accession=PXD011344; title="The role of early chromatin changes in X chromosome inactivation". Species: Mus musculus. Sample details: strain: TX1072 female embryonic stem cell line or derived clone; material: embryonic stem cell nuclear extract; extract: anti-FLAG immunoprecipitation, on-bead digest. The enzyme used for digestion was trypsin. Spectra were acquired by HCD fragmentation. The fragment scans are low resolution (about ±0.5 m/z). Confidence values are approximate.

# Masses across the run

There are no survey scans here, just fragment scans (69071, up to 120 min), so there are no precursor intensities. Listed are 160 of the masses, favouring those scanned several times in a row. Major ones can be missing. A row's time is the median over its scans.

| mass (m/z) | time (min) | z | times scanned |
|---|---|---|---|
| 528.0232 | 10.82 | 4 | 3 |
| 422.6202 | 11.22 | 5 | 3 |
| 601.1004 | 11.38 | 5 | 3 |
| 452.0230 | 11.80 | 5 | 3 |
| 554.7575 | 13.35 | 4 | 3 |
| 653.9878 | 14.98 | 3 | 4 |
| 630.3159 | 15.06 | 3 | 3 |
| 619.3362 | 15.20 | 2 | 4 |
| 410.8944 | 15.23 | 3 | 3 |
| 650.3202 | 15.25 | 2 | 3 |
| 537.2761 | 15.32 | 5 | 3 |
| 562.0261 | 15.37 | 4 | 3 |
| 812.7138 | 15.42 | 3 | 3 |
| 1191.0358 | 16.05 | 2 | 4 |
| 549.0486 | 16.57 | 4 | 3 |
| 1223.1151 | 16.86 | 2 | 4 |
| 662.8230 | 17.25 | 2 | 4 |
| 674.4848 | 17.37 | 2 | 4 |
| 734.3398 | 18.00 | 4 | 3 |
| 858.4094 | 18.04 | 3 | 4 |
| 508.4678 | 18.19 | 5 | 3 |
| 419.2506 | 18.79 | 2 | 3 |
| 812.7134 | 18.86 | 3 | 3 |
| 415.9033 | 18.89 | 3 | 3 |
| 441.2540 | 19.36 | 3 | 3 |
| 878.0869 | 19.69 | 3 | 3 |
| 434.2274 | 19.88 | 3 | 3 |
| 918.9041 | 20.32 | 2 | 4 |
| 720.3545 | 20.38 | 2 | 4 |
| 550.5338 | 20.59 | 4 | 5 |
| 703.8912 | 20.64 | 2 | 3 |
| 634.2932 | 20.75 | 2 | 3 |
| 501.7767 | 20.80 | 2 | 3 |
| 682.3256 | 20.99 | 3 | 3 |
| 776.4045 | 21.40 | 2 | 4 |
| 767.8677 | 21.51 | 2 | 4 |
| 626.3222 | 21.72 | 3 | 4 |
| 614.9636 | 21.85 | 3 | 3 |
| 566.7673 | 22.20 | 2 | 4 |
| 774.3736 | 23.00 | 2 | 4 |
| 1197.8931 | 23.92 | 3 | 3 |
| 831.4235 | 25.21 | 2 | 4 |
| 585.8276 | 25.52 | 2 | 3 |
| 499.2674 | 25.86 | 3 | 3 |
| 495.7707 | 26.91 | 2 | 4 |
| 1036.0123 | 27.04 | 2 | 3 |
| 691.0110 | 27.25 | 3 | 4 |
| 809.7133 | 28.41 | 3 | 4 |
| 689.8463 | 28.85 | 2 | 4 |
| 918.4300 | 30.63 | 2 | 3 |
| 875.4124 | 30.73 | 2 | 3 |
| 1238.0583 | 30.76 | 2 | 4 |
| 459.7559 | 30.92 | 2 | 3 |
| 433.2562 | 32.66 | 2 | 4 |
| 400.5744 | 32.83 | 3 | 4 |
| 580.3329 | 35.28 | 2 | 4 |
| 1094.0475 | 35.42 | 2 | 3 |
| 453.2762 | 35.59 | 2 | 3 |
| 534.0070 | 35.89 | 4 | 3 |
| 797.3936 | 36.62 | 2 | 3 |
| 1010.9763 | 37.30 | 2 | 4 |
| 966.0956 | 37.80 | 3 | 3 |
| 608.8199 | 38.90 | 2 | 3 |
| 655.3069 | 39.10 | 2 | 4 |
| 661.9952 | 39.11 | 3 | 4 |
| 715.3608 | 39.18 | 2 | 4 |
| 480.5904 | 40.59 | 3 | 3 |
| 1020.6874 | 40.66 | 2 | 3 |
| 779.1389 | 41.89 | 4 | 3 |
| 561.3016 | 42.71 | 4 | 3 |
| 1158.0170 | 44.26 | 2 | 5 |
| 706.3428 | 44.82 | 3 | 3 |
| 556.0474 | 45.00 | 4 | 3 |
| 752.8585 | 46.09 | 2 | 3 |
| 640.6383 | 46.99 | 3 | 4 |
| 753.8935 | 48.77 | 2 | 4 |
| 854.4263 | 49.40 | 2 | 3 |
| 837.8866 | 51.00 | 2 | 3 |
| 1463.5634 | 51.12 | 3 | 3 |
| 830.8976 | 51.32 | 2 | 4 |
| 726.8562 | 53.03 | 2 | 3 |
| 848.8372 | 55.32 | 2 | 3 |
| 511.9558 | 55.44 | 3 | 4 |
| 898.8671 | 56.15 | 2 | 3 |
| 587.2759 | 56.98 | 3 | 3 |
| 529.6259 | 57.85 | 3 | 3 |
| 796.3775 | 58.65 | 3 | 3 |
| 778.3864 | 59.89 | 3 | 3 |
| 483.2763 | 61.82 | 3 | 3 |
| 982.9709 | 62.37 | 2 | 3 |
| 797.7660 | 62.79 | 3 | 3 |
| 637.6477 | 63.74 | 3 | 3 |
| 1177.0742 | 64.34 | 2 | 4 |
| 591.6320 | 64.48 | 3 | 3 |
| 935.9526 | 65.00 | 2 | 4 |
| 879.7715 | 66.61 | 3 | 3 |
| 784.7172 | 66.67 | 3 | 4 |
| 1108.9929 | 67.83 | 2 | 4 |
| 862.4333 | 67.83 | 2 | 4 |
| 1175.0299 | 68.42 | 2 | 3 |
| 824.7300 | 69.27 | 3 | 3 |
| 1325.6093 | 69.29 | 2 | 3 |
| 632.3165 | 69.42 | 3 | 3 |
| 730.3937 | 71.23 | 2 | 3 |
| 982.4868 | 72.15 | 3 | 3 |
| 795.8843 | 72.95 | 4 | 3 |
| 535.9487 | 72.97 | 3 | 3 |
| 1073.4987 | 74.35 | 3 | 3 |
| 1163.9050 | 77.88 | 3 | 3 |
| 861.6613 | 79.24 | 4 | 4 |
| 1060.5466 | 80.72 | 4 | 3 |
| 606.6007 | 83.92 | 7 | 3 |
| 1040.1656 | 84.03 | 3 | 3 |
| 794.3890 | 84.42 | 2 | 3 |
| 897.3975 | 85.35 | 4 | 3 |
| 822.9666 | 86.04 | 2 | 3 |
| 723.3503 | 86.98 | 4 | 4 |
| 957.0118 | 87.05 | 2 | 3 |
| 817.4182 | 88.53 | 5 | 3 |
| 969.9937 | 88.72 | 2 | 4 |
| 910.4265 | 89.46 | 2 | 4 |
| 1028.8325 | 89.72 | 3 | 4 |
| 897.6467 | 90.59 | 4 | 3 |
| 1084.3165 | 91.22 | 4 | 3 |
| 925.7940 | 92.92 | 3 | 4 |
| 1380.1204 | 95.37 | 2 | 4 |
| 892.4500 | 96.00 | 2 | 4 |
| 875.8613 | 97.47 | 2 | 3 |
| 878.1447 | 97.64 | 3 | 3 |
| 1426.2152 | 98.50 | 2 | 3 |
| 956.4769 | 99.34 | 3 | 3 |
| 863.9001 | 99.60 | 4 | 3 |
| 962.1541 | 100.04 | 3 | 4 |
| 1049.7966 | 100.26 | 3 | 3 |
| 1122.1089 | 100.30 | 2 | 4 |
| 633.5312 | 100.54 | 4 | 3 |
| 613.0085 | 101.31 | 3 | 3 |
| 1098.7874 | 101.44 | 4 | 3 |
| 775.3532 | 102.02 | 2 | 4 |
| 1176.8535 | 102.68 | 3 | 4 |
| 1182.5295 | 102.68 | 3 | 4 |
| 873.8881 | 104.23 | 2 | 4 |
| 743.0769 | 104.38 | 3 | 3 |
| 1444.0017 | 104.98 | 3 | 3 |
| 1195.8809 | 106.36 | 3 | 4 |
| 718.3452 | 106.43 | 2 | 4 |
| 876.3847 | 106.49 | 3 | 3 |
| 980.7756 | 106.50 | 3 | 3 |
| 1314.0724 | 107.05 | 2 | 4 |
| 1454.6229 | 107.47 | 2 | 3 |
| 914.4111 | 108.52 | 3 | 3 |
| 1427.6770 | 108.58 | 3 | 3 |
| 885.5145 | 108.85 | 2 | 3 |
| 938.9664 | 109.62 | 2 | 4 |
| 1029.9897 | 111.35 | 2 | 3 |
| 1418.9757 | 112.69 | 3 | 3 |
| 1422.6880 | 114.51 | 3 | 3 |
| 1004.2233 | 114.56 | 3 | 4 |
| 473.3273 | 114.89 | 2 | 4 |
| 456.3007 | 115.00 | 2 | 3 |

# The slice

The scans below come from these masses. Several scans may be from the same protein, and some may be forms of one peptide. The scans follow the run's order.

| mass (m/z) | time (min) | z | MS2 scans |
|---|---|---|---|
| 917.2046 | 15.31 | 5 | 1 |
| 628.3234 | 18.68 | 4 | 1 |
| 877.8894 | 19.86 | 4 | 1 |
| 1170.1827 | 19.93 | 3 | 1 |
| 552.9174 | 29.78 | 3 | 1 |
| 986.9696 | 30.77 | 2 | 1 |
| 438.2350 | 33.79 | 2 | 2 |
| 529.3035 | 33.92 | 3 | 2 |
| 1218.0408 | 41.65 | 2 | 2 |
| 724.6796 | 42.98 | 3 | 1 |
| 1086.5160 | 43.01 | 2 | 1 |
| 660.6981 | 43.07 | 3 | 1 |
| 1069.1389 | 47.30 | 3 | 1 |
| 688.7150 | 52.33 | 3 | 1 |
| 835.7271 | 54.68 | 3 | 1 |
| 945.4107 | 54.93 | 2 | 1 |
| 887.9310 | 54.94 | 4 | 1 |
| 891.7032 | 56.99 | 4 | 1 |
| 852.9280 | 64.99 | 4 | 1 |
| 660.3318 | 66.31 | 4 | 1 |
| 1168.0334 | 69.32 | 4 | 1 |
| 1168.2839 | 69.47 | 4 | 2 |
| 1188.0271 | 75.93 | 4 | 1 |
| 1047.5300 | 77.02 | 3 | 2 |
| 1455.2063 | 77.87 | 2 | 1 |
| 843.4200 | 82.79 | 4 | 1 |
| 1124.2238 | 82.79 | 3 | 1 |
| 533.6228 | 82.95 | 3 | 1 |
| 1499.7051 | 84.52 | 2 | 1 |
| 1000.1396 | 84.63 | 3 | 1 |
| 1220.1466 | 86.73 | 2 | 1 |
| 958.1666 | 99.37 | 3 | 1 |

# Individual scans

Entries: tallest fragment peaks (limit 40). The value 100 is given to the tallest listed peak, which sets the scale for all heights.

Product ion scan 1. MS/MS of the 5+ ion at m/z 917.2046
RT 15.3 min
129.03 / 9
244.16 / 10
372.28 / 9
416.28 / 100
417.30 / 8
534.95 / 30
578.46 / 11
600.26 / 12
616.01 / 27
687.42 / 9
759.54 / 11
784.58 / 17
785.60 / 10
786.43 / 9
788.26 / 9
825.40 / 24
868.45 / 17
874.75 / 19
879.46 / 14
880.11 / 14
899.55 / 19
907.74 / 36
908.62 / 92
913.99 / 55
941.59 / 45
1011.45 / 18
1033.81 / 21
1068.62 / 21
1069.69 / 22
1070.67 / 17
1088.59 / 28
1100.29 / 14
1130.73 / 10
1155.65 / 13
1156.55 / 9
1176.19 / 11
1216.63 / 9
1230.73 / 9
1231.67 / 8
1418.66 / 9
Peak labels: 129.03 [y1-H2O], 244.16 [y2], 372.28 [y3], 534.95 [y9++], 578.46 [y10++], 600.26 [b5], 687.42 [b6], 759.54 [b20+++], 788.26 [a7], 941.59 [b25+++], 1068.62 [y9], 1100.29 [b29+++], 1155.65 [y10], 1156.55 [y10 M+1]
Likeliest peptide: GEFEHSETREGETQSGTFEHESQSDFQNSQSPVQEQDKPK as its M+1 isotope (prob. 30%); or something unlisted (prob. 70%)
From: RNA binding motif protein 6 (Rbm6, S4R1W5), if the peptide is right

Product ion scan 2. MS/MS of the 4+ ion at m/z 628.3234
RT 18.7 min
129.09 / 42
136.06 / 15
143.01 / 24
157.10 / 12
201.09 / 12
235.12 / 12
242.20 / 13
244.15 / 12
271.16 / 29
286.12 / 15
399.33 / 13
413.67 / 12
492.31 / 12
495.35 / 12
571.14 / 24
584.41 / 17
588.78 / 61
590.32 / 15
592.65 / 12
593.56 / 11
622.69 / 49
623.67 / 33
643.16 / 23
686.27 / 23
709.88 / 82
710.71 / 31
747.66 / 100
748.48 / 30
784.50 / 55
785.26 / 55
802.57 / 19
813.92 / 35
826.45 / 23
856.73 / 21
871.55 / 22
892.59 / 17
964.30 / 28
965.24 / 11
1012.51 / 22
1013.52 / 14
Peak labels: 129.09 [y1-H2O], 143.01 [b2], 244.15 [y2-H2O], 271.16 [b3], 399.33 [y3], 413.67 [y7++], 584.41 [b6], 643.16 [y17+++], 686.27 [y18+++ or b13++], 709.88 [y19+++], 747.66 [y20+++], 813.92 [y22+++], 826.45 [y7], 856.73 [y15++], 964.30 [y17++], 1012.51 [y9], 1013.52 [y9 M+1]
Likeliest peptide: AAQLAESKTDELIKDAPTTQHDK (prob. 99%)
From: Wings apart-like protein homolog (Wapl, Q65Z40)

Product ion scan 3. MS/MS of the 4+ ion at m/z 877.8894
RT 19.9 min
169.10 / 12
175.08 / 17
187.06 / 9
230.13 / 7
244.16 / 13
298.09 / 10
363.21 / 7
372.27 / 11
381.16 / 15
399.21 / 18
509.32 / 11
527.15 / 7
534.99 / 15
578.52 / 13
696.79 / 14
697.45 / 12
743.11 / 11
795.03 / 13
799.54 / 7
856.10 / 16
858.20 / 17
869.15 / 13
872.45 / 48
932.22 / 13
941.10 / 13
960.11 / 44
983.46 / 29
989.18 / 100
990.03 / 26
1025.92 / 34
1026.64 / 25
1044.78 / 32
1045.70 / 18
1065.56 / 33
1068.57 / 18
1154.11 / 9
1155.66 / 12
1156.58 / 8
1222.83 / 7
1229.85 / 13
Peak labels: 169.10 [b2-H2O], 187.06 [b2], 244.16 [y2], 298.09 [b3-H2O], 372.27 [y3], 399.21 [b4-H2O], 527.15 [b5-H2O], 534.99 [y9++], 578.52 [y10++], 697.45 [y18+++], 743.11 [y13++], 858.20 [y22+++], 872.45 [y7], 941.10 [y24+++], 960.11 [y25+++], 989.18 [y26+++], 1065.56 [y28+++], 1068.57 [y9], 1155.66 [y10], 1156.58 [y10 M+1]
Likeliest peptide: EGETQSGTFEHESQSDFQNSQSPVQEQDKPK (prob. 90%)
From: RNA binding motif protein 6 (Rbm6, S4R1W5)

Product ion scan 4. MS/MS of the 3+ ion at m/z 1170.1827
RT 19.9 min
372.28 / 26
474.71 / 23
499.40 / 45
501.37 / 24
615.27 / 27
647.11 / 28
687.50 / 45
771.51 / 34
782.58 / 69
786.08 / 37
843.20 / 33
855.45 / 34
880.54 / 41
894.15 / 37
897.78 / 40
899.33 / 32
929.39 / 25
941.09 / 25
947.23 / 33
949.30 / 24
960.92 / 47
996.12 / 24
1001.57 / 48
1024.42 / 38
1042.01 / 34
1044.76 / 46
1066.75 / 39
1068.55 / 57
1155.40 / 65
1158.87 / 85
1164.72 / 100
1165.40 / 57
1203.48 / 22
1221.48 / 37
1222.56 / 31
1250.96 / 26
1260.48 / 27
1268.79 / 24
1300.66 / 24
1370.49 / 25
The same neutral mass as scan 3, at another charge and at about the same time. Recurring here: that scan's y3, y9, y10 and y24+++.
Peak labels: 372.28 [y3], 615.27 [y5], 880.54 [y15++], 929.39 [y16-NH3++ or y16-H2O++], 941.09 [y24+++], 949.30 [b17++], 1068.55 [y9], 1155.40 [y10], 1203.48 [b11], 1221.48 [b22++], 1260.48 [b23-H2O++], 1370.49 [y12]
Likeliest peptide: EGETQSGTFEHESQSDFQNSQSPVQEQDKPK (prob. 90%)
From: RNA binding motif protein 6 (Rbm6, S4R1W5)

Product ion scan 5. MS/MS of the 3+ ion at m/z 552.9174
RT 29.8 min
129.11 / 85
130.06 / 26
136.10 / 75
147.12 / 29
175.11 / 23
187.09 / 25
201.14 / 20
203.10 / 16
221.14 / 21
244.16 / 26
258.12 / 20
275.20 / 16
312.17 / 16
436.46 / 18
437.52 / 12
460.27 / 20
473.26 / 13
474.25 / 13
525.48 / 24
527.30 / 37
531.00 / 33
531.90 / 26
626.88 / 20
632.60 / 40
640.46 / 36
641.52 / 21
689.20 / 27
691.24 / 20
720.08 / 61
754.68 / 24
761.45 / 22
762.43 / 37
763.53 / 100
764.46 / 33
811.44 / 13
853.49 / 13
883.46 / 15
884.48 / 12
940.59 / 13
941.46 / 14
Peak labels: 129.11 [y1-H2O], 147.12 [y1], 201.14 [b2-H2O], 203.10 [b4++ or y3++], 258.12 [b3-H2O or y2-NH3], 275.20 [y2], 626.88 [y10++], 691.24 [y11++], 720.08 [y12++], 763.53 [y13++]
Likeliest peptide: MSGEEAEIRFCEQK (prob. 90%)
From: ATP-dependent RNA helicase A (Dhx9, O70133)

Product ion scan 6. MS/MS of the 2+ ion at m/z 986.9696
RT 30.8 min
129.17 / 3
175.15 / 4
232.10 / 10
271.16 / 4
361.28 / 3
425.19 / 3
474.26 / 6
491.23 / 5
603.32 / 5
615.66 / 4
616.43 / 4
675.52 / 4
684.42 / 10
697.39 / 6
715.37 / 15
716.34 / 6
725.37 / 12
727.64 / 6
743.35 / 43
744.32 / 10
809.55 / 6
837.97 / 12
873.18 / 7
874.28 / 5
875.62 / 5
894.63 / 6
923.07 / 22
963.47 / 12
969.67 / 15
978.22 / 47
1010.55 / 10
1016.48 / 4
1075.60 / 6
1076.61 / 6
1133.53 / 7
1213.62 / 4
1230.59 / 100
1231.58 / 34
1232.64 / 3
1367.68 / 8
Peak labels: 129.17 [b2], 175.15 [y1], 232.10 [y2], 271.16 [a4], 361.28 [y3], 474.26 [y4], 491.23 [a6], 603.32 [y5], 675.52 [y13-H2O++], 684.42 [y13++], 715.37 [a8 or y6-NH3], 725.37 [b8-H2O], 743.35 [b8], 744.32 [b8 M+1], 809.55 [y15++], 837.97 [y16++], 894.63 [y17++], 923.07 [y18++], 963.47 [y9], 978.22 [precursor-H2O++], 1010.55 [b11], 1076.61 [y10], 1133.53 [y11], 1230.59 [y12], 1231.58 [y12 M+1], 1367.68 [y13]
Likeliest peptide: GAGLGYSHPGLGSSEEIEGR (prob. 99%)
From: RNA binding motif protein 6 (Rbm6, S4R1W5)

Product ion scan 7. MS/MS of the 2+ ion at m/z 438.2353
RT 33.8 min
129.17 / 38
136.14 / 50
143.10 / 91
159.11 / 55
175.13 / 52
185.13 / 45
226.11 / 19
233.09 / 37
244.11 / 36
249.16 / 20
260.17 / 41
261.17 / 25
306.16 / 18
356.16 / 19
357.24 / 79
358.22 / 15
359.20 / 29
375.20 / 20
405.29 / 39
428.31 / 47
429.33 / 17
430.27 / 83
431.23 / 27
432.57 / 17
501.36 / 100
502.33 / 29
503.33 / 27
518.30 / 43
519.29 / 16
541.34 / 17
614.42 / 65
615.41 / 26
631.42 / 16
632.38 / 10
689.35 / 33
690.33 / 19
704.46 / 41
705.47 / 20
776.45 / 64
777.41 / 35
Peak labels: no ion series assigned
Likeliest peptide: unknown

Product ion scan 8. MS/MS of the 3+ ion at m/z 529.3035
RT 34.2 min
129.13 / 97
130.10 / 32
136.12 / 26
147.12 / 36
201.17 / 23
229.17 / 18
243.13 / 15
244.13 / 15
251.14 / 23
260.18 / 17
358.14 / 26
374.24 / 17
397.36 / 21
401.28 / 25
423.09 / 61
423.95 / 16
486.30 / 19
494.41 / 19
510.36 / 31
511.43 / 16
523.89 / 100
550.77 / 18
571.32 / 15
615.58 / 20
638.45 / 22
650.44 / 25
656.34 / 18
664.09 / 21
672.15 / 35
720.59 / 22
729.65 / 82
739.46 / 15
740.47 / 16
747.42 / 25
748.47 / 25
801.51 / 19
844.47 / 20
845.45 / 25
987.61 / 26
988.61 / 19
Peak labels: 129.13 [y1-H2O], 136.12 [imm(Y)], 147.12 [y1], 244.13 [b2], 260.18 [y2], 397.36 [y3], 401.28 [y6++], 486.30 [b4], 494.41 [y8++], 510.36 [y4], 550.77 [y9++], 615.58 [y10++], 638.45 [y5], 656.34 [b6], 664.09 [b11++], 672.15 [y11++], 720.59 [b12++ or y12-H2O++], 729.65 [y12++], 801.51 [y6], 987.61 [y8], 988.61 [y8 M+1]
Likeliest peptide: KDLEIGEYKIHLK (prob. 99%)
From: Cadherin-1 (Cdh1, P09803)

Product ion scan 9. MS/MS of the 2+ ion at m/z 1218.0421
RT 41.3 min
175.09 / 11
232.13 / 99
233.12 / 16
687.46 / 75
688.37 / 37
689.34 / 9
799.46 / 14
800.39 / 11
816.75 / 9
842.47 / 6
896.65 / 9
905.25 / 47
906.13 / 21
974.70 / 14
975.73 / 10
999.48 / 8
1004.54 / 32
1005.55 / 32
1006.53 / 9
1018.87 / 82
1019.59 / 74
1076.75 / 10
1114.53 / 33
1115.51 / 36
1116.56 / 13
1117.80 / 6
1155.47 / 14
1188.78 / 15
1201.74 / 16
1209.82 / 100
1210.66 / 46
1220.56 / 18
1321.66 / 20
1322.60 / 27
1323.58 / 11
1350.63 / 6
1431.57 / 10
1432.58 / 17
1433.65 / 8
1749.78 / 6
Peak labels: 175.09 [y1], 232.13 [y2], 687.46 [y7], 688.37 [y7 M+1], 799.46 [b6], 842.47 [a7], 999.48 [b8], 1004.54 [y10], 1018.87 [y19++], 1114.53 [b9], 1321.66 [y13], 1431.57 [b12]
Likeliest peptide: FHDKRDAEDAMDAMDGAVLDGR (prob. 90%)
From: Serine/arginine-rich splicing factor 2 (Srsf2, Q62093)

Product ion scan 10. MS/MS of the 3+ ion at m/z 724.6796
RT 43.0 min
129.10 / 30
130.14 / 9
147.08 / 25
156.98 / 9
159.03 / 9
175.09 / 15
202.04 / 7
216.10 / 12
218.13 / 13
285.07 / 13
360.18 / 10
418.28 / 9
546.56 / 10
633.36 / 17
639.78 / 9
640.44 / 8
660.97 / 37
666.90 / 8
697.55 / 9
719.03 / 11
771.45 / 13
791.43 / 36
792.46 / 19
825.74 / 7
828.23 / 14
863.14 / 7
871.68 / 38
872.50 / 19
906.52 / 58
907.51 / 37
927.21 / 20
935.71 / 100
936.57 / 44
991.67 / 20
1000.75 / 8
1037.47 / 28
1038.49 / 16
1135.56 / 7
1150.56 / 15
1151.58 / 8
Peak labels: 129.10 [y1-H2O], 147.08 [y1], 156.98 [b2-H2O], 175.09 [b2], 216.10 [b5++], 218.13 [y2], 285.07 [b3-H2O], 360.18 [b4], 418.28 [y4], 633.36 [y6], 639.78 [y12++], 666.90 [y19+++], 697.55 [y13++], 719.03 [precursor-H2O+++], 791.43 [y8], 792.46 [y8 M+1], 828.23 [y15++], 863.14 [y16-NH3++], 871.68 [y16++], 906.52 [y9], 907.51 [y9 M+1], 935.71 [y18++], 1037.47 [y10], 1038.49 [y10 M+1], 1135.56 [b11], 1150.56 [y11], 1151.58 [y11 M+1]
Likeliest peptide: SSQGASNFDKLMDGTSQSLAK (prob. 99%)
From: Wings apart-like protein homolog (Wapl, Q65Z40)

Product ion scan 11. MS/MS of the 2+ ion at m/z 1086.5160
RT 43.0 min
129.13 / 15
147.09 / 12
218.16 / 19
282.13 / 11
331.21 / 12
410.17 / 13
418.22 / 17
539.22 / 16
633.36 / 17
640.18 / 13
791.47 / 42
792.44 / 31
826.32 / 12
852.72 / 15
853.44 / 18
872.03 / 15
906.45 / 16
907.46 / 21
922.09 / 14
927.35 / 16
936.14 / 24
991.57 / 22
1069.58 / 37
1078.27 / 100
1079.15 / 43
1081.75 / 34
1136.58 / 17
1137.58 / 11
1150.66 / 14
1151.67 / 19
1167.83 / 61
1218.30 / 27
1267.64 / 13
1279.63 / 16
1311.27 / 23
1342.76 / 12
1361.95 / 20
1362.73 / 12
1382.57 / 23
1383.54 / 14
Same neutral mass as scan 10, in a different charge state and at about the same time. Shared peaks include that scan's y2, y4, y6, y8, y9, y11 and y12++.
Peak labels: 129.13 [y1-H2O], 147.09 [y1 or a2], 218.16 [y2], 331.21 [y3], 418.22 [y4], 633.36 [y6], 640.18 [y12++], 791.47 [y8], 906.45 [y9], 1150.66 [y11]
Likeliest peptide: SSQGASNFDKLMDGTSQSLAK (prob. 90%)
From: Wings apart-like protein homolog (Wapl, Q65Z40)

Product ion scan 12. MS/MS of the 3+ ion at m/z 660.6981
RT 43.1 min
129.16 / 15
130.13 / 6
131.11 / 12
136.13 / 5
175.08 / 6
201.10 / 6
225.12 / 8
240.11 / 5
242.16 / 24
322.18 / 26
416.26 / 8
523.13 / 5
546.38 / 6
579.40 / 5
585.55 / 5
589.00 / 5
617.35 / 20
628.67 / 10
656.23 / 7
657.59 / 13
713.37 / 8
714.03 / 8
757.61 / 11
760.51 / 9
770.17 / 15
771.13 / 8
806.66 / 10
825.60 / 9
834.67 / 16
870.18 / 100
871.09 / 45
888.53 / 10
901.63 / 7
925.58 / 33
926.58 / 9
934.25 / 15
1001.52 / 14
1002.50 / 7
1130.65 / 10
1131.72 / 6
Peak labels: 129.16 [y1-H2O], 225.12 [b2-NH3], 242.16 [b2], 416.26 [y3], 617.35 [y16-H2O+++ or y16-NH3+++], 770.17 [y13++], 825.60 [y14-H2O++], 834.67 [y14++], 870.18 [y15++], 888.53 [y7], 934.25 [y16++], 1001.52 [y8], 1002.50 [y8 M+1], 1130.65 [y9], 1131.72 [y9 M+1]
Likeliest peptide: IQAEISAHELTLEELRK (prob. 99%)
From: Utrophin (Utrn, E9Q6R7)

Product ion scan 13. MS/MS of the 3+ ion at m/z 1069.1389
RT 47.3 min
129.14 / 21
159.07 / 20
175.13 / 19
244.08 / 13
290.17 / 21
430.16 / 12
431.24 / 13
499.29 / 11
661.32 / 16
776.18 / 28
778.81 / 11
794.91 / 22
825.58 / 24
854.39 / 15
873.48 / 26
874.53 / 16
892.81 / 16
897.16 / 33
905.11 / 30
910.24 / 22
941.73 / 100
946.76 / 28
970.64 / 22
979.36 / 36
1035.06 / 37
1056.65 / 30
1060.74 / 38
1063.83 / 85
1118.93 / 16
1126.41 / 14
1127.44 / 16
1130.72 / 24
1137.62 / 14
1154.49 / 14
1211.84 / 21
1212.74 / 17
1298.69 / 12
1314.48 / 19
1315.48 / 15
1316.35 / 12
Peak labels: 129.14 [y1-H2O], 776.18 [y14++], 825.58 [y7 or y15++], 897.16 [b16++], 946.76 [b17++], 1154.49 [y21++], 1211.84 [y22++ or y11], 1314.48 [y12], 1315.48 [y12 M+1]
Likeliest peptide: LADNQNKDQVTTLDVHVCD[Dehydrated]CEGTVNNCM[Oxidation]K (prob. 15%); or LADNQNKDQVTTLDVHVCDCE[Dehydrated]GTVNNCM[Oxidation]K (prob. 10%); or LADNQNKDQVTTLDVHVCDCEGT[Dehydrated]VNNCM[Oxidation]K (prob. 10%); or something unlisted (prob. 65%)
The doubt is over which residue is modified.
From: Cadherin-1 (Cdh1, P09803), if the peptide is right

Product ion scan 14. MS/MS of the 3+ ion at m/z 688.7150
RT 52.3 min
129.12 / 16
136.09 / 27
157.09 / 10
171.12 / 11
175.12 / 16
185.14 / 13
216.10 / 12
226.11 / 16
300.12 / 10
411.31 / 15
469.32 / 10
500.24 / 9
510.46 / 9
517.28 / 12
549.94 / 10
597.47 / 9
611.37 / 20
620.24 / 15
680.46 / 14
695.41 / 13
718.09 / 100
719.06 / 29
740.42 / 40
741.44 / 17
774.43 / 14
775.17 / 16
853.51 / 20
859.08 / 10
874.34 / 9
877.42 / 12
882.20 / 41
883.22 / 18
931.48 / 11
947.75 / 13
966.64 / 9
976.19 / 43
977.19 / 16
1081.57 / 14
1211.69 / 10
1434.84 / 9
Peak labels: 157.09 [y1-H2O], 171.12 [b2], 175.12 [y1], 411.31 [y3], 500.24 [b5-NH3], 510.46 [y4], 517.28 [b5], 549.94 [b10++], 597.47 [b11-H2O++], 611.37 [y5], 718.09 [y12++], 740.42 [y6], 741.44 [y6 M+1], 774.43 [y13++], 853.51 [y7], 882.20 [y15++], 947.75 [y16++], 966.64 [y8], 976.19 [y17++], 1081.57 [y9], 1211.69 [b11], 1434.84 [y12]
Likeliest peptide: LGMSQIPQKDLLETVHVR (prob. 99%)
From: Utrophin (Utrn, E9Q6R7)

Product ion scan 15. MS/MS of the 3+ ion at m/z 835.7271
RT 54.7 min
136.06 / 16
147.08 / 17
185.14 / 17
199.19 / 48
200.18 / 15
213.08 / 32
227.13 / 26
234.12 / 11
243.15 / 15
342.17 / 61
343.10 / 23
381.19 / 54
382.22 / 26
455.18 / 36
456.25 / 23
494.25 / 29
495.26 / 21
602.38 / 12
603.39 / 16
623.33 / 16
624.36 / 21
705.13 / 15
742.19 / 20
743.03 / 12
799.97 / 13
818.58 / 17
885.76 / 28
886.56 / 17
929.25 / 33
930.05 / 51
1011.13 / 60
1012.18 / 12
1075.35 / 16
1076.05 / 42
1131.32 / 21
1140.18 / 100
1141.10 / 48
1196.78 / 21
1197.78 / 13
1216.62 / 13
Peak labels: 136.06 [imm(Y)], 147.08 [y1], 199.19 [a2], 227.13 [b2], 243.15 [y2-NH3 or b4++], 742.19 [y12++], 799.97 [y13++], 885.76 [y15++], 929.25 [y16++], 1011.13 [y17++], 1075.35 [y18++], 1140.18 [y19++], 1196.78 [y20++]
Likeliest peptide: LLEEYSGDDTRN[Deamidated]VEETTEYLK (prob. 80%); or something unlisted (prob. 20%)
From: Utrophin (Utrn, E9Q6R7), if the peptide is right

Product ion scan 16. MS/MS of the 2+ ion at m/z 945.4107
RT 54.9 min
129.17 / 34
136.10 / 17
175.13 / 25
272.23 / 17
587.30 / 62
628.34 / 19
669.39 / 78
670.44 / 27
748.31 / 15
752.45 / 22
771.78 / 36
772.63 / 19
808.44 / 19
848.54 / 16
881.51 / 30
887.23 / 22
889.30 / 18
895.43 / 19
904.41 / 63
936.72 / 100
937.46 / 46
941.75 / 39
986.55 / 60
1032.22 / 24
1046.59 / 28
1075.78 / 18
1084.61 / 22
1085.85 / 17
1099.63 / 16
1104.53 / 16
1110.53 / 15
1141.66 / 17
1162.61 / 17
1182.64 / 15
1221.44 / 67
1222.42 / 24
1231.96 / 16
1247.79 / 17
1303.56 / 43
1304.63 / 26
Peak labels: 129.17 [a1], 175.13 [y1], 272.23 [b2], 587.30 [b5], 669.39 [y7], 670.44 [y7 M+1], 887.23 [b8-NH3], 904.41 [b8], 936.72 [precursor-H2O++], 986.55 [y10], 1221.44 [b11], 1222.42 [b11 M+1], 1303.56 [y13], 1304.63 [y13 M+1]
Likeliest peptide: RDAEDAMDAMDGAVLD[Dehydrated]GR (prob. 35%); or something unlisted (prob. 65%)
From: Serine/arginine-rich splicing factor 2 (Srsf2, Q62093), if the peptide is right

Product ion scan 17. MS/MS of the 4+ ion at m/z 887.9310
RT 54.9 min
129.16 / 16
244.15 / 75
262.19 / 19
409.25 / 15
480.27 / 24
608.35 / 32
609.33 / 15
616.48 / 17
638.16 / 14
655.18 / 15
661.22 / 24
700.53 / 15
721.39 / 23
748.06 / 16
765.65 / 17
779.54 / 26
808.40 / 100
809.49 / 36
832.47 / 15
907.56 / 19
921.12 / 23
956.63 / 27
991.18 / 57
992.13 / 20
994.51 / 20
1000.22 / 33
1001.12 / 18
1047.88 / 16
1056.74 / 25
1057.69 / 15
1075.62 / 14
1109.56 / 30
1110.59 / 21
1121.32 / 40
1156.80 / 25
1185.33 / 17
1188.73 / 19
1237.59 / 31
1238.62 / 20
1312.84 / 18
Peak labels: 244.15 [y2-H2O], 262.19 [y2], 409.25 [y3], 480.27 [y4], 608.35 [y5], 609.33 [y5 M+1], 616.48 [b13++], 638.16 [b21+++], 700.53 [b15++], 721.39 [y6], 748.06 [b24+++], 779.54 [b17++], 808.40 [y7], 809.49 [y7 M+1], 907.56 [y8], 921.12 [b20++], 956.63 [b21++], 991.18 [b22-H2O++], 994.51 [y9], 1000.22 [b22++], 1056.74 [b23++], 1075.62 [y22++], 1109.56 [y10], 1110.59 [y10 M+1], 1121.32 [b24++], 1156.80 [b25++], 1185.33 [b26++], 1237.59 [y12], 1238.62 [y12 M+1], 1312.84 [b29-H2O++]
Likeliest peptide: NSKGPGMTGTKGDPAGTGPEASLEAGADSVSLQAFSR (prob. 99%)
From: RNA-binding protein 10 (Rbm10, Q99KG3)

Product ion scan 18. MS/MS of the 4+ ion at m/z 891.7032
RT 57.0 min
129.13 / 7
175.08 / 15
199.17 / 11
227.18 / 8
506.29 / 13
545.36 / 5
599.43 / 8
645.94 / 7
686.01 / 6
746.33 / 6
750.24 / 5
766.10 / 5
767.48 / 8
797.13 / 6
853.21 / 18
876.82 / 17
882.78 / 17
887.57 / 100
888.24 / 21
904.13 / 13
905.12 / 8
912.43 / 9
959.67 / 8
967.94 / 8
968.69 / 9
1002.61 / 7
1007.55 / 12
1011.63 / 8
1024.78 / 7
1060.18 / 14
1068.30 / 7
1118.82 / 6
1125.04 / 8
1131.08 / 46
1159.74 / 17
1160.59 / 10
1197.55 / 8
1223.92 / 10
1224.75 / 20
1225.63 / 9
Peak labels: 175.08 [y1], 506.29 [b4], 545.36 [y4], 599.43 [b11++], 645.94 [y16+++], 746.33 [y19+++], 767.48 [b21+++], 887.57 [precursor-H2O++++], 904.13 [y15++], 912.43 [b8], 967.94 [y16++], 1007.55 [b27+++], 1011.63 [b9], 1024.78 [y17++], 1068.30 [y18++], 1118.82 [y19++], 1197.55 [b11]
Likeliest peptide: [Acetyl]-SYGRPPPDVEGMTSLKVDNLTYRTSPDTLRR (prob. 90%)
From: Serine/arginine-rich splicing factor 2 (Srsf2, Q62093)

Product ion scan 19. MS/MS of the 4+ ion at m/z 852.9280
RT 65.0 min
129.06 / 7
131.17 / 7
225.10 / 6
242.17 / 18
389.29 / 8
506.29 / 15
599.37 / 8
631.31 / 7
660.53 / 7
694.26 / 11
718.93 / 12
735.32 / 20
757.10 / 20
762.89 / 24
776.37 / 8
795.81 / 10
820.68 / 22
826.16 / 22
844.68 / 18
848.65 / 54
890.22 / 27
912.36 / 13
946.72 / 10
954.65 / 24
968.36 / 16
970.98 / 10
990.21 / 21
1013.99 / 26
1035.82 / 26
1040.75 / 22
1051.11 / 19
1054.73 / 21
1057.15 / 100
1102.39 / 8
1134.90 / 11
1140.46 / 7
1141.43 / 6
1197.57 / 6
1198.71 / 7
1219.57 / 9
Peak labels: no ion series assigned
Likeliest peptide: none found

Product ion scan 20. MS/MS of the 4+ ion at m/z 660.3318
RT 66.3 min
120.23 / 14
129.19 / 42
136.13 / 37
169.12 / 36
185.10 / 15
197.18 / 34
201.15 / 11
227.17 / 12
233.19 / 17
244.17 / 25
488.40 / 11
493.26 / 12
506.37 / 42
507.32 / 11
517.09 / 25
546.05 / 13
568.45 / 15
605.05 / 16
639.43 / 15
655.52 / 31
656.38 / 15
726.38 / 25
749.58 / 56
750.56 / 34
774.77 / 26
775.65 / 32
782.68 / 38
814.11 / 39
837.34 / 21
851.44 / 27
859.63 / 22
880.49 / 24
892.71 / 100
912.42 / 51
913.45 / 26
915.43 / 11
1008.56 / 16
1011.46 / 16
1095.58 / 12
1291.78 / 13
Peak labels: 136.13 [imm(Y)], 605.05 [y10++], 655.52 [y11++], 749.58 [y13++], 782.68 [y21+++], 814.11 [y14++], 880.49 [y7], 1008.56 [y8], 1291.78 [y11-H2O]
Likeliest peptide: [Carbamyl]-SYGRPPPDVEGMTSLKVDNLTYR (prob. 30%); or something unlisted (prob. 70%)
From: Serine/arginine-rich splicing factor 2 (Srsf2, Q62093), if the peptide is right

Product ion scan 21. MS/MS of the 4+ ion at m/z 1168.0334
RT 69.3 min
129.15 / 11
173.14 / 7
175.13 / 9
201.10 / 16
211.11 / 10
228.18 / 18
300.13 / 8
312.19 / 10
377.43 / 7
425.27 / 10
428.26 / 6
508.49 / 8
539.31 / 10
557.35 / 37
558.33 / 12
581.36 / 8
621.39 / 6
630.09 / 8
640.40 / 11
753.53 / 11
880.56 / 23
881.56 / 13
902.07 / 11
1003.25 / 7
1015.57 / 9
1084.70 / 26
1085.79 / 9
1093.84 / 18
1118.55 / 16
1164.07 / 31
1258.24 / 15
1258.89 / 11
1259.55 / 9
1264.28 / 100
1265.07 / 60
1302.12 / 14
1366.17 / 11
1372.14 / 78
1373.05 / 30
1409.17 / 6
Peak labels: 173.14 [a2], 175.13 [y1], 201.10 [b2], 300.13 [b3], 312.19 [y2], 377.43 [y6++], 425.27 [y3], 428.26 [b4], 508.49 [y8++], 539.31 [b5-H2O], 557.35 [b5], 558.33 [b5 M+1], 630.09 [y10++], 640.40 [y5], 753.53 [y6], 880.56 [b8], 881.56 [b8 M+1], 902.07 [y16++], 1003.25 [b18++], 1015.57 [y8], 1084.70 [b19++], 1264.28 [y32+++]
Likeliest peptide: TVVKEPLLPPDDDTRDNVYYYDEEGGGEEDQDFDLSQLHR (prob. 90%)
From: Cadherin-1 (Cdh1, P09803)

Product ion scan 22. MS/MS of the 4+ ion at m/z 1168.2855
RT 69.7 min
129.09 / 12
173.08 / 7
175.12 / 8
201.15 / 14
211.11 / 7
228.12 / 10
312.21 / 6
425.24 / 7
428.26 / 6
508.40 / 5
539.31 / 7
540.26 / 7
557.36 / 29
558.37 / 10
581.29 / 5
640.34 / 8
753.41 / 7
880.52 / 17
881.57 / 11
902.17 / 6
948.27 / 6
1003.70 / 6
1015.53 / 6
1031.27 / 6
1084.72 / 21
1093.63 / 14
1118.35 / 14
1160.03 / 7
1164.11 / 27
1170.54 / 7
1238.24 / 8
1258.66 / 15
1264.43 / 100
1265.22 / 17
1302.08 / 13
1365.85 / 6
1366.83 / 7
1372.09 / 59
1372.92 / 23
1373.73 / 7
Peak labels: 173.08 [a2], 175.12 [y1], 201.15 [b2], 312.21 [y2], 425.24 [y3], 428.26 [b4], 508.40 [y8++], 539.31 [b5-H2O], 557.36 [b5], 558.37 [b5 M+1], 640.34 [y5], 753.41 [y6], 880.52 [b8], 881.57 [b8 M+1], 902.17 [y16++], 1015.53 [y8], 1084.72 [b19++], 1258.66 [y10], 1372.09 [y35+++]
Likeliest peptide: TVVKEPLLPPDDDTRDNVYYYDEEGGGEEDQDFDLSQLHR as its M+1 isotope (prob. 85%); or something unlisted (prob. 15%)
From: Cadherin-1 (Cdh1, P09803)

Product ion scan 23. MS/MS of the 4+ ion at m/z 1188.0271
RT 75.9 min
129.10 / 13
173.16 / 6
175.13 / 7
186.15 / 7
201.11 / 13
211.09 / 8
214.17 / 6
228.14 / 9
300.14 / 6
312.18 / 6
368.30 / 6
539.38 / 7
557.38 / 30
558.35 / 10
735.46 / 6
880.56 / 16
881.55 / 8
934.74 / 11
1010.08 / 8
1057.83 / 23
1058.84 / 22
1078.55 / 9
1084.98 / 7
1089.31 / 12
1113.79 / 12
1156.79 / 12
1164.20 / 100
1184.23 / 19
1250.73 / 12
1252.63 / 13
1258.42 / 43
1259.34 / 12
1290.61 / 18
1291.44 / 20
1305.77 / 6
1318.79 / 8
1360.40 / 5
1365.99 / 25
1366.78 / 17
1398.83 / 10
Compared with scan 21, this peptide measures about 79.97 Da heavier. Recurring here: scan 21's b2, b3, b5, b8, y1 and y2. Moved by the same mass, divided by the ion's charge: that scan's y32+++ to 1290.61.
Peak labels: 173.16 [a2], 175.13 [y1], 201.11 [b2], 300.14 [b3], 312.18 [y2], 368.30 [y6-H3PO4++], 539.38 [b5-H2O], 557.38 [b5], 558.35 [b5 M+1], 735.46 [y6-H3PO4], 880.56 [b8], 881.55 [b8 M+1], 1078.55 [y8-NH3], 1258.42 [y31+++], 1290.61 [y32+++], 1291.44 [y21++], 1365.99 [y34+++ or y35-H3PO4+++]
Likeliest peptide: TVVKEPLLPPDDDTRDNVYYYDEEGGGEEDQDFDLS[Phospho]QLHR (prob. 80%); or something unlisted (prob. 20%)
From: Cadherin-1 (Cdh1, P09803), if the peptide is right

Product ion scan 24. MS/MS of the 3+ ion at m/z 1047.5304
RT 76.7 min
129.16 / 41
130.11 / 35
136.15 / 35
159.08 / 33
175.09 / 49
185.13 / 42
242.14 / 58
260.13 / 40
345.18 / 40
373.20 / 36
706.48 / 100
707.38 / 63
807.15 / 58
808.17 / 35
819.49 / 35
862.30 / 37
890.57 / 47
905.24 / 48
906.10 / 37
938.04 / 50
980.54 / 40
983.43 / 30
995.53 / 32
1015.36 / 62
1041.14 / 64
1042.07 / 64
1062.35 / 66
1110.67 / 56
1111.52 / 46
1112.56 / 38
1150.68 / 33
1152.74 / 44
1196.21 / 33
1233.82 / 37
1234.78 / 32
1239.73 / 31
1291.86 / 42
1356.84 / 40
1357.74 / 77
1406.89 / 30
Peak labels: no ion series assigned
Likeliest peptide: no confident match

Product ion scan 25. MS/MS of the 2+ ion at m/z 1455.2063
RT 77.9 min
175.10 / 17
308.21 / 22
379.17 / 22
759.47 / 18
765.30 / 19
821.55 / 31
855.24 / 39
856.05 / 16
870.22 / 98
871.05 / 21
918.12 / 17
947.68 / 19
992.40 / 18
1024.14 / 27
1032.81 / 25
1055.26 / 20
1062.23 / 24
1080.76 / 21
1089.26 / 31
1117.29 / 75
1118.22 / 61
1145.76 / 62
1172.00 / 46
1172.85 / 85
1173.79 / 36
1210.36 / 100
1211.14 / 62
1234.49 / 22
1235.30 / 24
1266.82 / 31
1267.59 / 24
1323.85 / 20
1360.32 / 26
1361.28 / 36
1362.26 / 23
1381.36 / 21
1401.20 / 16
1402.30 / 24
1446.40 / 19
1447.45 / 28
Peak labels: 308.21 [b3], 379.17 [b4], 765.30 [b7], 918.12 [b16++], 947.68 [y8], 992.40 [b9], 1032.81 [b18++], 1089.26 [b19++], 1145.76 [b20++], 1210.36 [b11 or b21++], 1323.85 [b23++], 1361.28 [y23-H2O++], 1446.40 [precursor-H2O++]
Likeliest peptide: VAHAKEENLSMHQMLDQTLLELNNM (prob. 99%)
From: Isoform 2 of Tropomyosin alpha-1 chain (Tpm1, P58771-2) (or a close relative)

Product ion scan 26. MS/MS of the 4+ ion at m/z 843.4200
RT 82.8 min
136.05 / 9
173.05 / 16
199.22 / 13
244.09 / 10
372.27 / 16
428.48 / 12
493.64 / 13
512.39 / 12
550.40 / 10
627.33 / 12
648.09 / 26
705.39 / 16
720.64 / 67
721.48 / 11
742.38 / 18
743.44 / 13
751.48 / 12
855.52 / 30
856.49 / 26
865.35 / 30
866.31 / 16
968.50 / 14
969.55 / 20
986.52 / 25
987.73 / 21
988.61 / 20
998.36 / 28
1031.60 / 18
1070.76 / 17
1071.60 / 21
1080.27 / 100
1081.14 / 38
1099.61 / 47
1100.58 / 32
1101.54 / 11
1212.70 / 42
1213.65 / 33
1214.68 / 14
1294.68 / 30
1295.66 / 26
Peak labels: 136.05 [imm(Y)], 173.05 [b2], 244.09 [b3], 428.48 [y7++], 493.64 [b10++], 512.39 [y4], 550.40 [b11++], 627.33 [y5], 648.09 [y11++], 705.39 [b7], 720.64 [y19+++], 742.38 [y6], 855.52 [y7], 968.50 [y8], 969.55 [b10-NH3], 986.52 [b10], 1031.60 [y18++], 1071.60 [a11 or y19-NH3++], 1080.27 [y19++], 1099.61 [b11], 1100.58 [b11 M+1], 1212.70 [b12], 1213.65 [b12 M+1], 1294.68 [y11], 1295.66 [y11 M+1]
Likeliest peptide: DGAPVQHPLALLPSGSYEEDPQTILDDHLSR (prob. 90%)
From: Axin-2 (Axin2, O88566)

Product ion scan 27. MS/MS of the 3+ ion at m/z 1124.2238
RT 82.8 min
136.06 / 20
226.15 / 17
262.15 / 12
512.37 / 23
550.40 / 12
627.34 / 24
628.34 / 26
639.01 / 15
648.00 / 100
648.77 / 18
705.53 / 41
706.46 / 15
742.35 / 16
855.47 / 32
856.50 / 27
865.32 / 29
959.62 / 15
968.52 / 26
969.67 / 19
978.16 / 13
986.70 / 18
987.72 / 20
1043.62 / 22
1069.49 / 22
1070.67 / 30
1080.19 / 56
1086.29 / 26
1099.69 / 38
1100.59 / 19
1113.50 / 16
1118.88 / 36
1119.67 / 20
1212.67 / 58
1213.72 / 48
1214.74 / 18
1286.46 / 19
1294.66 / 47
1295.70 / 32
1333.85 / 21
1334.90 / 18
The same neutral mass as scan 26, at another charge and at about the same time. Recurring here: scan 26's y4, y5, y6, y7, y8, y11, y11++ and y19++.
Peak labels: 136.06 [imm(Y)], 226.15 [b3-H2O], 262.15 [y2], 512.37 [y4], 550.40 [b11++], 627.34 [y5], 648.00 [y11++], 705.53 [y12++ or b7], 742.35 [y6], 855.47 [y7], 959.62 [y16++], 968.52 [y8], 969.67 [y8 M+1], 978.16 [y26+++], 1069.49 [y9], 1080.19 [y19++], 1086.29 [y30+++], 1099.69 [b11], 1100.59 [b11 M+1], 1212.67 [b12], 1213.72 [b12 M+1], 1294.66 [y11], 1295.70 [y11 M+1], 1333.85 [y24++]
Likeliest peptide: DGAPVQHPLALLPSGSYEEDPQTILDDHLSR (prob. 90%)
From: Axin-2 (Axin2, O88566)

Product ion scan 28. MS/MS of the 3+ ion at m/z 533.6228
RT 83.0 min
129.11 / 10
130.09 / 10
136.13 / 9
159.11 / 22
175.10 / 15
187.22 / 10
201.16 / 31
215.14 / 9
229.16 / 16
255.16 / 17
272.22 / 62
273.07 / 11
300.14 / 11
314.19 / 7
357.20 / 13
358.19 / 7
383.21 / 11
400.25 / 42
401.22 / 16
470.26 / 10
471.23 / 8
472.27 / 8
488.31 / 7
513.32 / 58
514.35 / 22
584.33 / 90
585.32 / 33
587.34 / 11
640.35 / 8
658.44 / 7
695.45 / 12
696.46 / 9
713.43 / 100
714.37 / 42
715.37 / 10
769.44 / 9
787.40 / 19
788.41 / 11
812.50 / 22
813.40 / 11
Peak labels: 159.11 [imm(W)], 175.10 [y1], 255.16 [y2-NH3], 272.22 [y2], 357.20 [b3-H2O or y6++], 383.21 [y3-NH3], 400.25 [y3], 401.22 [y3 M+1], 470.26 [b4-H2O], 488.31 [b4], 513.32 [y4], 514.35 [y4 M+1], 584.33 [y5], 585.32 [y5 M+1], 587.34 [b5], 640.35 [b6-H2O], 658.44 [b6], 695.45 [y6-H2O], 713.43 [y6], 714.37 [y6 M+1], 769.44 [b7-H2O], 787.40 [b7], 788.41 [b7 M+1], 812.50 [y7], 813.40 [y7 M+1]
Likeliest peptide: WSTLVAEVEALQPR (prob. 99%)
From: Utrophin (Utrn, E9Q6R7)

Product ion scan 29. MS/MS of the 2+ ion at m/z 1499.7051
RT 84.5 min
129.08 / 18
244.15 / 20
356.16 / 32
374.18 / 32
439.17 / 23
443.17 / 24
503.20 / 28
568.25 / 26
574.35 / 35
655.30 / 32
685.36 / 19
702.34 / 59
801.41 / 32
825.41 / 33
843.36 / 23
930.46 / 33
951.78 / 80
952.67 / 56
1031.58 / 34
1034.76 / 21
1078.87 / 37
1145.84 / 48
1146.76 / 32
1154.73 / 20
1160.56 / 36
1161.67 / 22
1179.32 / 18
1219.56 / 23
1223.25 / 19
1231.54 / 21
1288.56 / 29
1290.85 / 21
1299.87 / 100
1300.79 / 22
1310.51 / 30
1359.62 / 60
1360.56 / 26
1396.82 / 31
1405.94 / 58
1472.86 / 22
Peak labels: 129.08 [y1-H2O], 356.16 [y3-H2O], 374.18 [y3], 503.20 [y4], 574.35 [y5], 685.36 [y6-NH3], 702.34 [y6], 801.41 [y7], 843.36 [b8], 930.46 [y8], 1031.58 [y9], 1078.87 [y19++], 1160.56 [y10], 1161.67 [y10 M+1], 1179.32 [b11-H2O], 1288.56 [y11], 1290.85 [y23-H2O++], 1299.87 [y23++], 1310.51 [b12], 1359.62 [y12], 1360.56 [y12 M+1], 1405.94 [y25++], 1472.86 [y13]
Likeliest peptide: STPDPEESPQELTDLAQETEVQAENIK (prob. 99%)
From: Utrophin (Utrn, E9Q6R7)

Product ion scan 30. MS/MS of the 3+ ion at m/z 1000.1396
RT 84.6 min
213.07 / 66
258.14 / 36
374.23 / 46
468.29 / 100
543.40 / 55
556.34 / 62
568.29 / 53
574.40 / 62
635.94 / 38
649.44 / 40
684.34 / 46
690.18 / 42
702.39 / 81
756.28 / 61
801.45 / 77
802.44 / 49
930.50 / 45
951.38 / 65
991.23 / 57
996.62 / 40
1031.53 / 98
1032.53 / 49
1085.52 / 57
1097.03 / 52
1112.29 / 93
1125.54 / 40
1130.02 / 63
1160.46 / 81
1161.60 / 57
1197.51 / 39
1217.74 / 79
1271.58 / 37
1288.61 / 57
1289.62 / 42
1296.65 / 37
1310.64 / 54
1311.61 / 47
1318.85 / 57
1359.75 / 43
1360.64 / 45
The same neutral mass as scan 29, at another charge and at about the same time. Shared peaks include that scan's y5, y6, y7, y8, y9, y10, y11 and y12.
Peak labels: 258.14 [a3], 374.23 [y3], 574.40 [y5], 702.39 [y6], 756.28 [b7], 801.45 [y7], 802.44 [y7 M+1], 930.50 [y8], 1031.53 [y9], 1032.53 [y9 M+1], 1160.46 [y10], 1161.60 [y10 M+1], 1197.51 [b11], 1288.61 [y11], 1289.62 [y11 M+1], 1310.64 [b12], 1311.61 [b12 M+1], 1359.75 [y12], 1360.64 [y12 M+1]
Likeliest peptide: STPDPEESPQELTDLAQETEVQAENIK (prob. 90%)
From: Utrophin (Utrn, E9Q6R7)

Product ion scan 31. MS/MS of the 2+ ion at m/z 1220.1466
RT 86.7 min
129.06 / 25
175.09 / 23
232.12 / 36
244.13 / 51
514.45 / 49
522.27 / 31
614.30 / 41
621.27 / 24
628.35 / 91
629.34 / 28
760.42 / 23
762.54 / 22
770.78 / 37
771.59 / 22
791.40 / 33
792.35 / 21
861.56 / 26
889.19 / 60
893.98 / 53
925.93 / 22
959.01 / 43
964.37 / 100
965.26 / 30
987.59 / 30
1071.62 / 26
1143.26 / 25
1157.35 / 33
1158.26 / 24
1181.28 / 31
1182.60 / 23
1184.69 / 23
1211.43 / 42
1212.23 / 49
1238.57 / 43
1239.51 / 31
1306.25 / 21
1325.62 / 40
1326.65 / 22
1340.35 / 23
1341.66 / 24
Peak labels: 129.06 [a1 or y1-H2O], 244.13 [y2], 614.30 [b5], 621.27 [b11++], 628.35 [y12++], 1071.62 [b9], 1184.69 [b10], 1211.43 [precursor-H2O++], 1341.66 [a12]
Likeliest peptide: RQTLDQLSEIGQDVGQLLSNPK (prob. 90%)
From: Utrophin (Utrn, E9Q6R7)

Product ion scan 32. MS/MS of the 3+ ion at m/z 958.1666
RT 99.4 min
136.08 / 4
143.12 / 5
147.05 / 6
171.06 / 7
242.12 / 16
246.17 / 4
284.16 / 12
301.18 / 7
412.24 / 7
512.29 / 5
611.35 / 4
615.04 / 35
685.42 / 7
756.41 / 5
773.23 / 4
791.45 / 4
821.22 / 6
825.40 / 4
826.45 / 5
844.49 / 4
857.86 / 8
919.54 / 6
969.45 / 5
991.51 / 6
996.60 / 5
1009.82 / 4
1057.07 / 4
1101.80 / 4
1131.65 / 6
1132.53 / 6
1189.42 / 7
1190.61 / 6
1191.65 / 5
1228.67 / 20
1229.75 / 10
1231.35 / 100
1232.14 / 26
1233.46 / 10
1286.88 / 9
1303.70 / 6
Peak labels: 136.08 [imm(Y)], 143.12 [a2], 147.05 [y1], 171.06 [b2], 242.12 [y2-H2O], 284.16 [b3], 412.24 [b4], 615.04 [y11++], 791.45 [y7], 919.54 [y8], 1131.65 [y10], 1132.53 [y10 M+1], 1228.67 [y11], 1229.75 [y11 M+1], 1231.35 [y21++]
Likeliest peptide: GLLQPQEDDRIMFTPPDQALYLALK (prob. 90%)
From: E3 ubiquitin-protein ligase TRIM71 (Trim71, Q1PSW8)

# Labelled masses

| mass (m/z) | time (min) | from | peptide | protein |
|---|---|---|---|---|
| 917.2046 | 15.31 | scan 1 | GEFEHSETREGETQSGTFEHESQSDFQNSQSPVQEQDKPK as its M+1 isotope (only a guess) | Rbm6, if the peptide is right |
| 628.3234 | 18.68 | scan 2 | AAQLAESKTDELIKDAPTTQHDK | Wapl |
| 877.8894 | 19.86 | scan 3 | EGETQSGTFEHESQSDFQNSQSPVQEQDKPK | Rbm6 |
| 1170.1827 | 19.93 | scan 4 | EGETQSGTFEHESQSDFQNSQSPVQEQDKPK | Rbm6 |
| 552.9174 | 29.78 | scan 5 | MSGEEAEIRFCEQK | Dhx9 |
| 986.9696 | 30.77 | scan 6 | GAGLGYSHPGLGSSEEIEGR | Rbm6 |
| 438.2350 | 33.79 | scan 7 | unknown | - |
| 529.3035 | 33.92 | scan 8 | KDLEIGEYKIHLK | Cdh1 |
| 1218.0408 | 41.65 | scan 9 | FHDKRDAEDAMDAMDGAVLDGR | Srsf2 |
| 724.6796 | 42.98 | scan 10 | SSQGASNFDKLMDGTSQSLAK | Wapl |
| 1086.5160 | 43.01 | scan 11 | SSQGASNFDKLMDGTSQSLAK | Wapl |
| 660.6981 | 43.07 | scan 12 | IQAEISAHELTLEELRK | Utrn |
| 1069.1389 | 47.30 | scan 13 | LADNQNKDQVTTLDVHVCD[Dehydrated]CEGTVNNCM[Oxidation]K (only a guess) | Cdh1, if the peptide is right |
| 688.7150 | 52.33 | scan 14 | LGMSQIPQKDLLETVHVR | Utrn |
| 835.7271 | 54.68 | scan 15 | LLEEYSGDDTRN[Deamidated]VEETTEYLK (uncertain) | Utrn, if the peptide is right |
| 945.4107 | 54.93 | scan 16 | RDAEDAMDAMDGAVLD[Dehydrated]GR (only a guess) | Srsf2, if the peptide is right |
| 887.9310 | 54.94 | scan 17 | NSKGPGMTGTKGDPAGTGPEASLEAGADSVSLQAFSR | Rbm10 |
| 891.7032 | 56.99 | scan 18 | [Acetyl]-SYGRPPPDVEGMTSLKVDNLTYRTSPDTLRR | Srsf2 |
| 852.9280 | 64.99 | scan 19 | unknown | - |
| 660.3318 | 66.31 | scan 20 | [Carbamyl]-SYGRPPPDVEGMTSLKVDNLTYR (only a guess) | Srsf2, if the peptide is right |
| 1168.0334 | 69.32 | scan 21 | TVVKEPLLPPDDDTRDNVYYYDEEGGGEEDQDFDLSQLHR | Cdh1 |
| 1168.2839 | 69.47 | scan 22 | TVVKEPLLPPDDDTRDNVYYYDEEGGGEEDQDFDLSQLHR as its M+1 isotope | Cdh1 |
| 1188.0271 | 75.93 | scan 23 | TVVKEPLLPPDDDTRDNVYYYDEEGGGEEDQDFDLS[Phospho]QLHR (uncertain) | Cdh1, if the peptide is right |
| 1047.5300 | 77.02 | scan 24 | unknown | - |
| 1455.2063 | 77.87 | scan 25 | VAHAKEENLSMHQMLDQTLLELNNM | Tpm1 (or a close relative) |
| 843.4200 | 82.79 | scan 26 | DGAPVQHPLALLPSGSYEEDPQTILDDHLSR | Axin2 |
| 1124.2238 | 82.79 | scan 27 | DGAPVQHPLALLPSGSYEEDPQTILDDHLSR | Axin2 |
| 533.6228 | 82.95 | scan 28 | WSTLVAEVEALQPR | Utrn |
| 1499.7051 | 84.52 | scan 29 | STPDPEESPQELTDLAQETEVQAENIK | Utrn |
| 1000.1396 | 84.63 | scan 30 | STPDPEESPQELTDLAQETEVQAENIK | Utrn |
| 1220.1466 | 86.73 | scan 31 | RQTLDQLSEIGQDVGQLLSNPK | Utrn |
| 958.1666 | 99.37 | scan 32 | GLLQPQEDDRIMFTPPDQALYLALK | Trim71 |

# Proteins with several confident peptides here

- Scans 2, 10 and 11: 2 peptides of Wings apart-like protein homolog (Wapl, Q65Z40). These scans cover residues 312-332 and 1056-1078 of its 1200 residues.
- Scans 3, 4 and 6: 2 peptides of RNA binding motif protein 6 (Rbm6, S4R1W5). These scans cover residues 341-371 and 1062-1081 of its 1118 residues. Scan 1 may belong here too.
- Scans 8, 21 and 22: 2 peptides of Cadherin-1 (Cdh1, P09803). These scans cover residues 658-670 and 737-776 of its 884 residues. Scans 13 and 23 may belong here too.
- Scans 9 and 18: 2 peptides of Serine/arginine-rich splicing factor 2 (Srsf2, Q62093). These scans cover residues 2-32 and 62-83 of its 221 residues. Scans 16 and 20 may belong here too.
- Scans 12, 14, 28, 29, 30 and 31: 5 peptides of Utrophin (Utrn, E9Q6R7). These scans cover residues 584-605, 642-659, 1380-1396, 2065-2078 and 2111-2137 of its 3430 residues. Scan 15 may belong here too.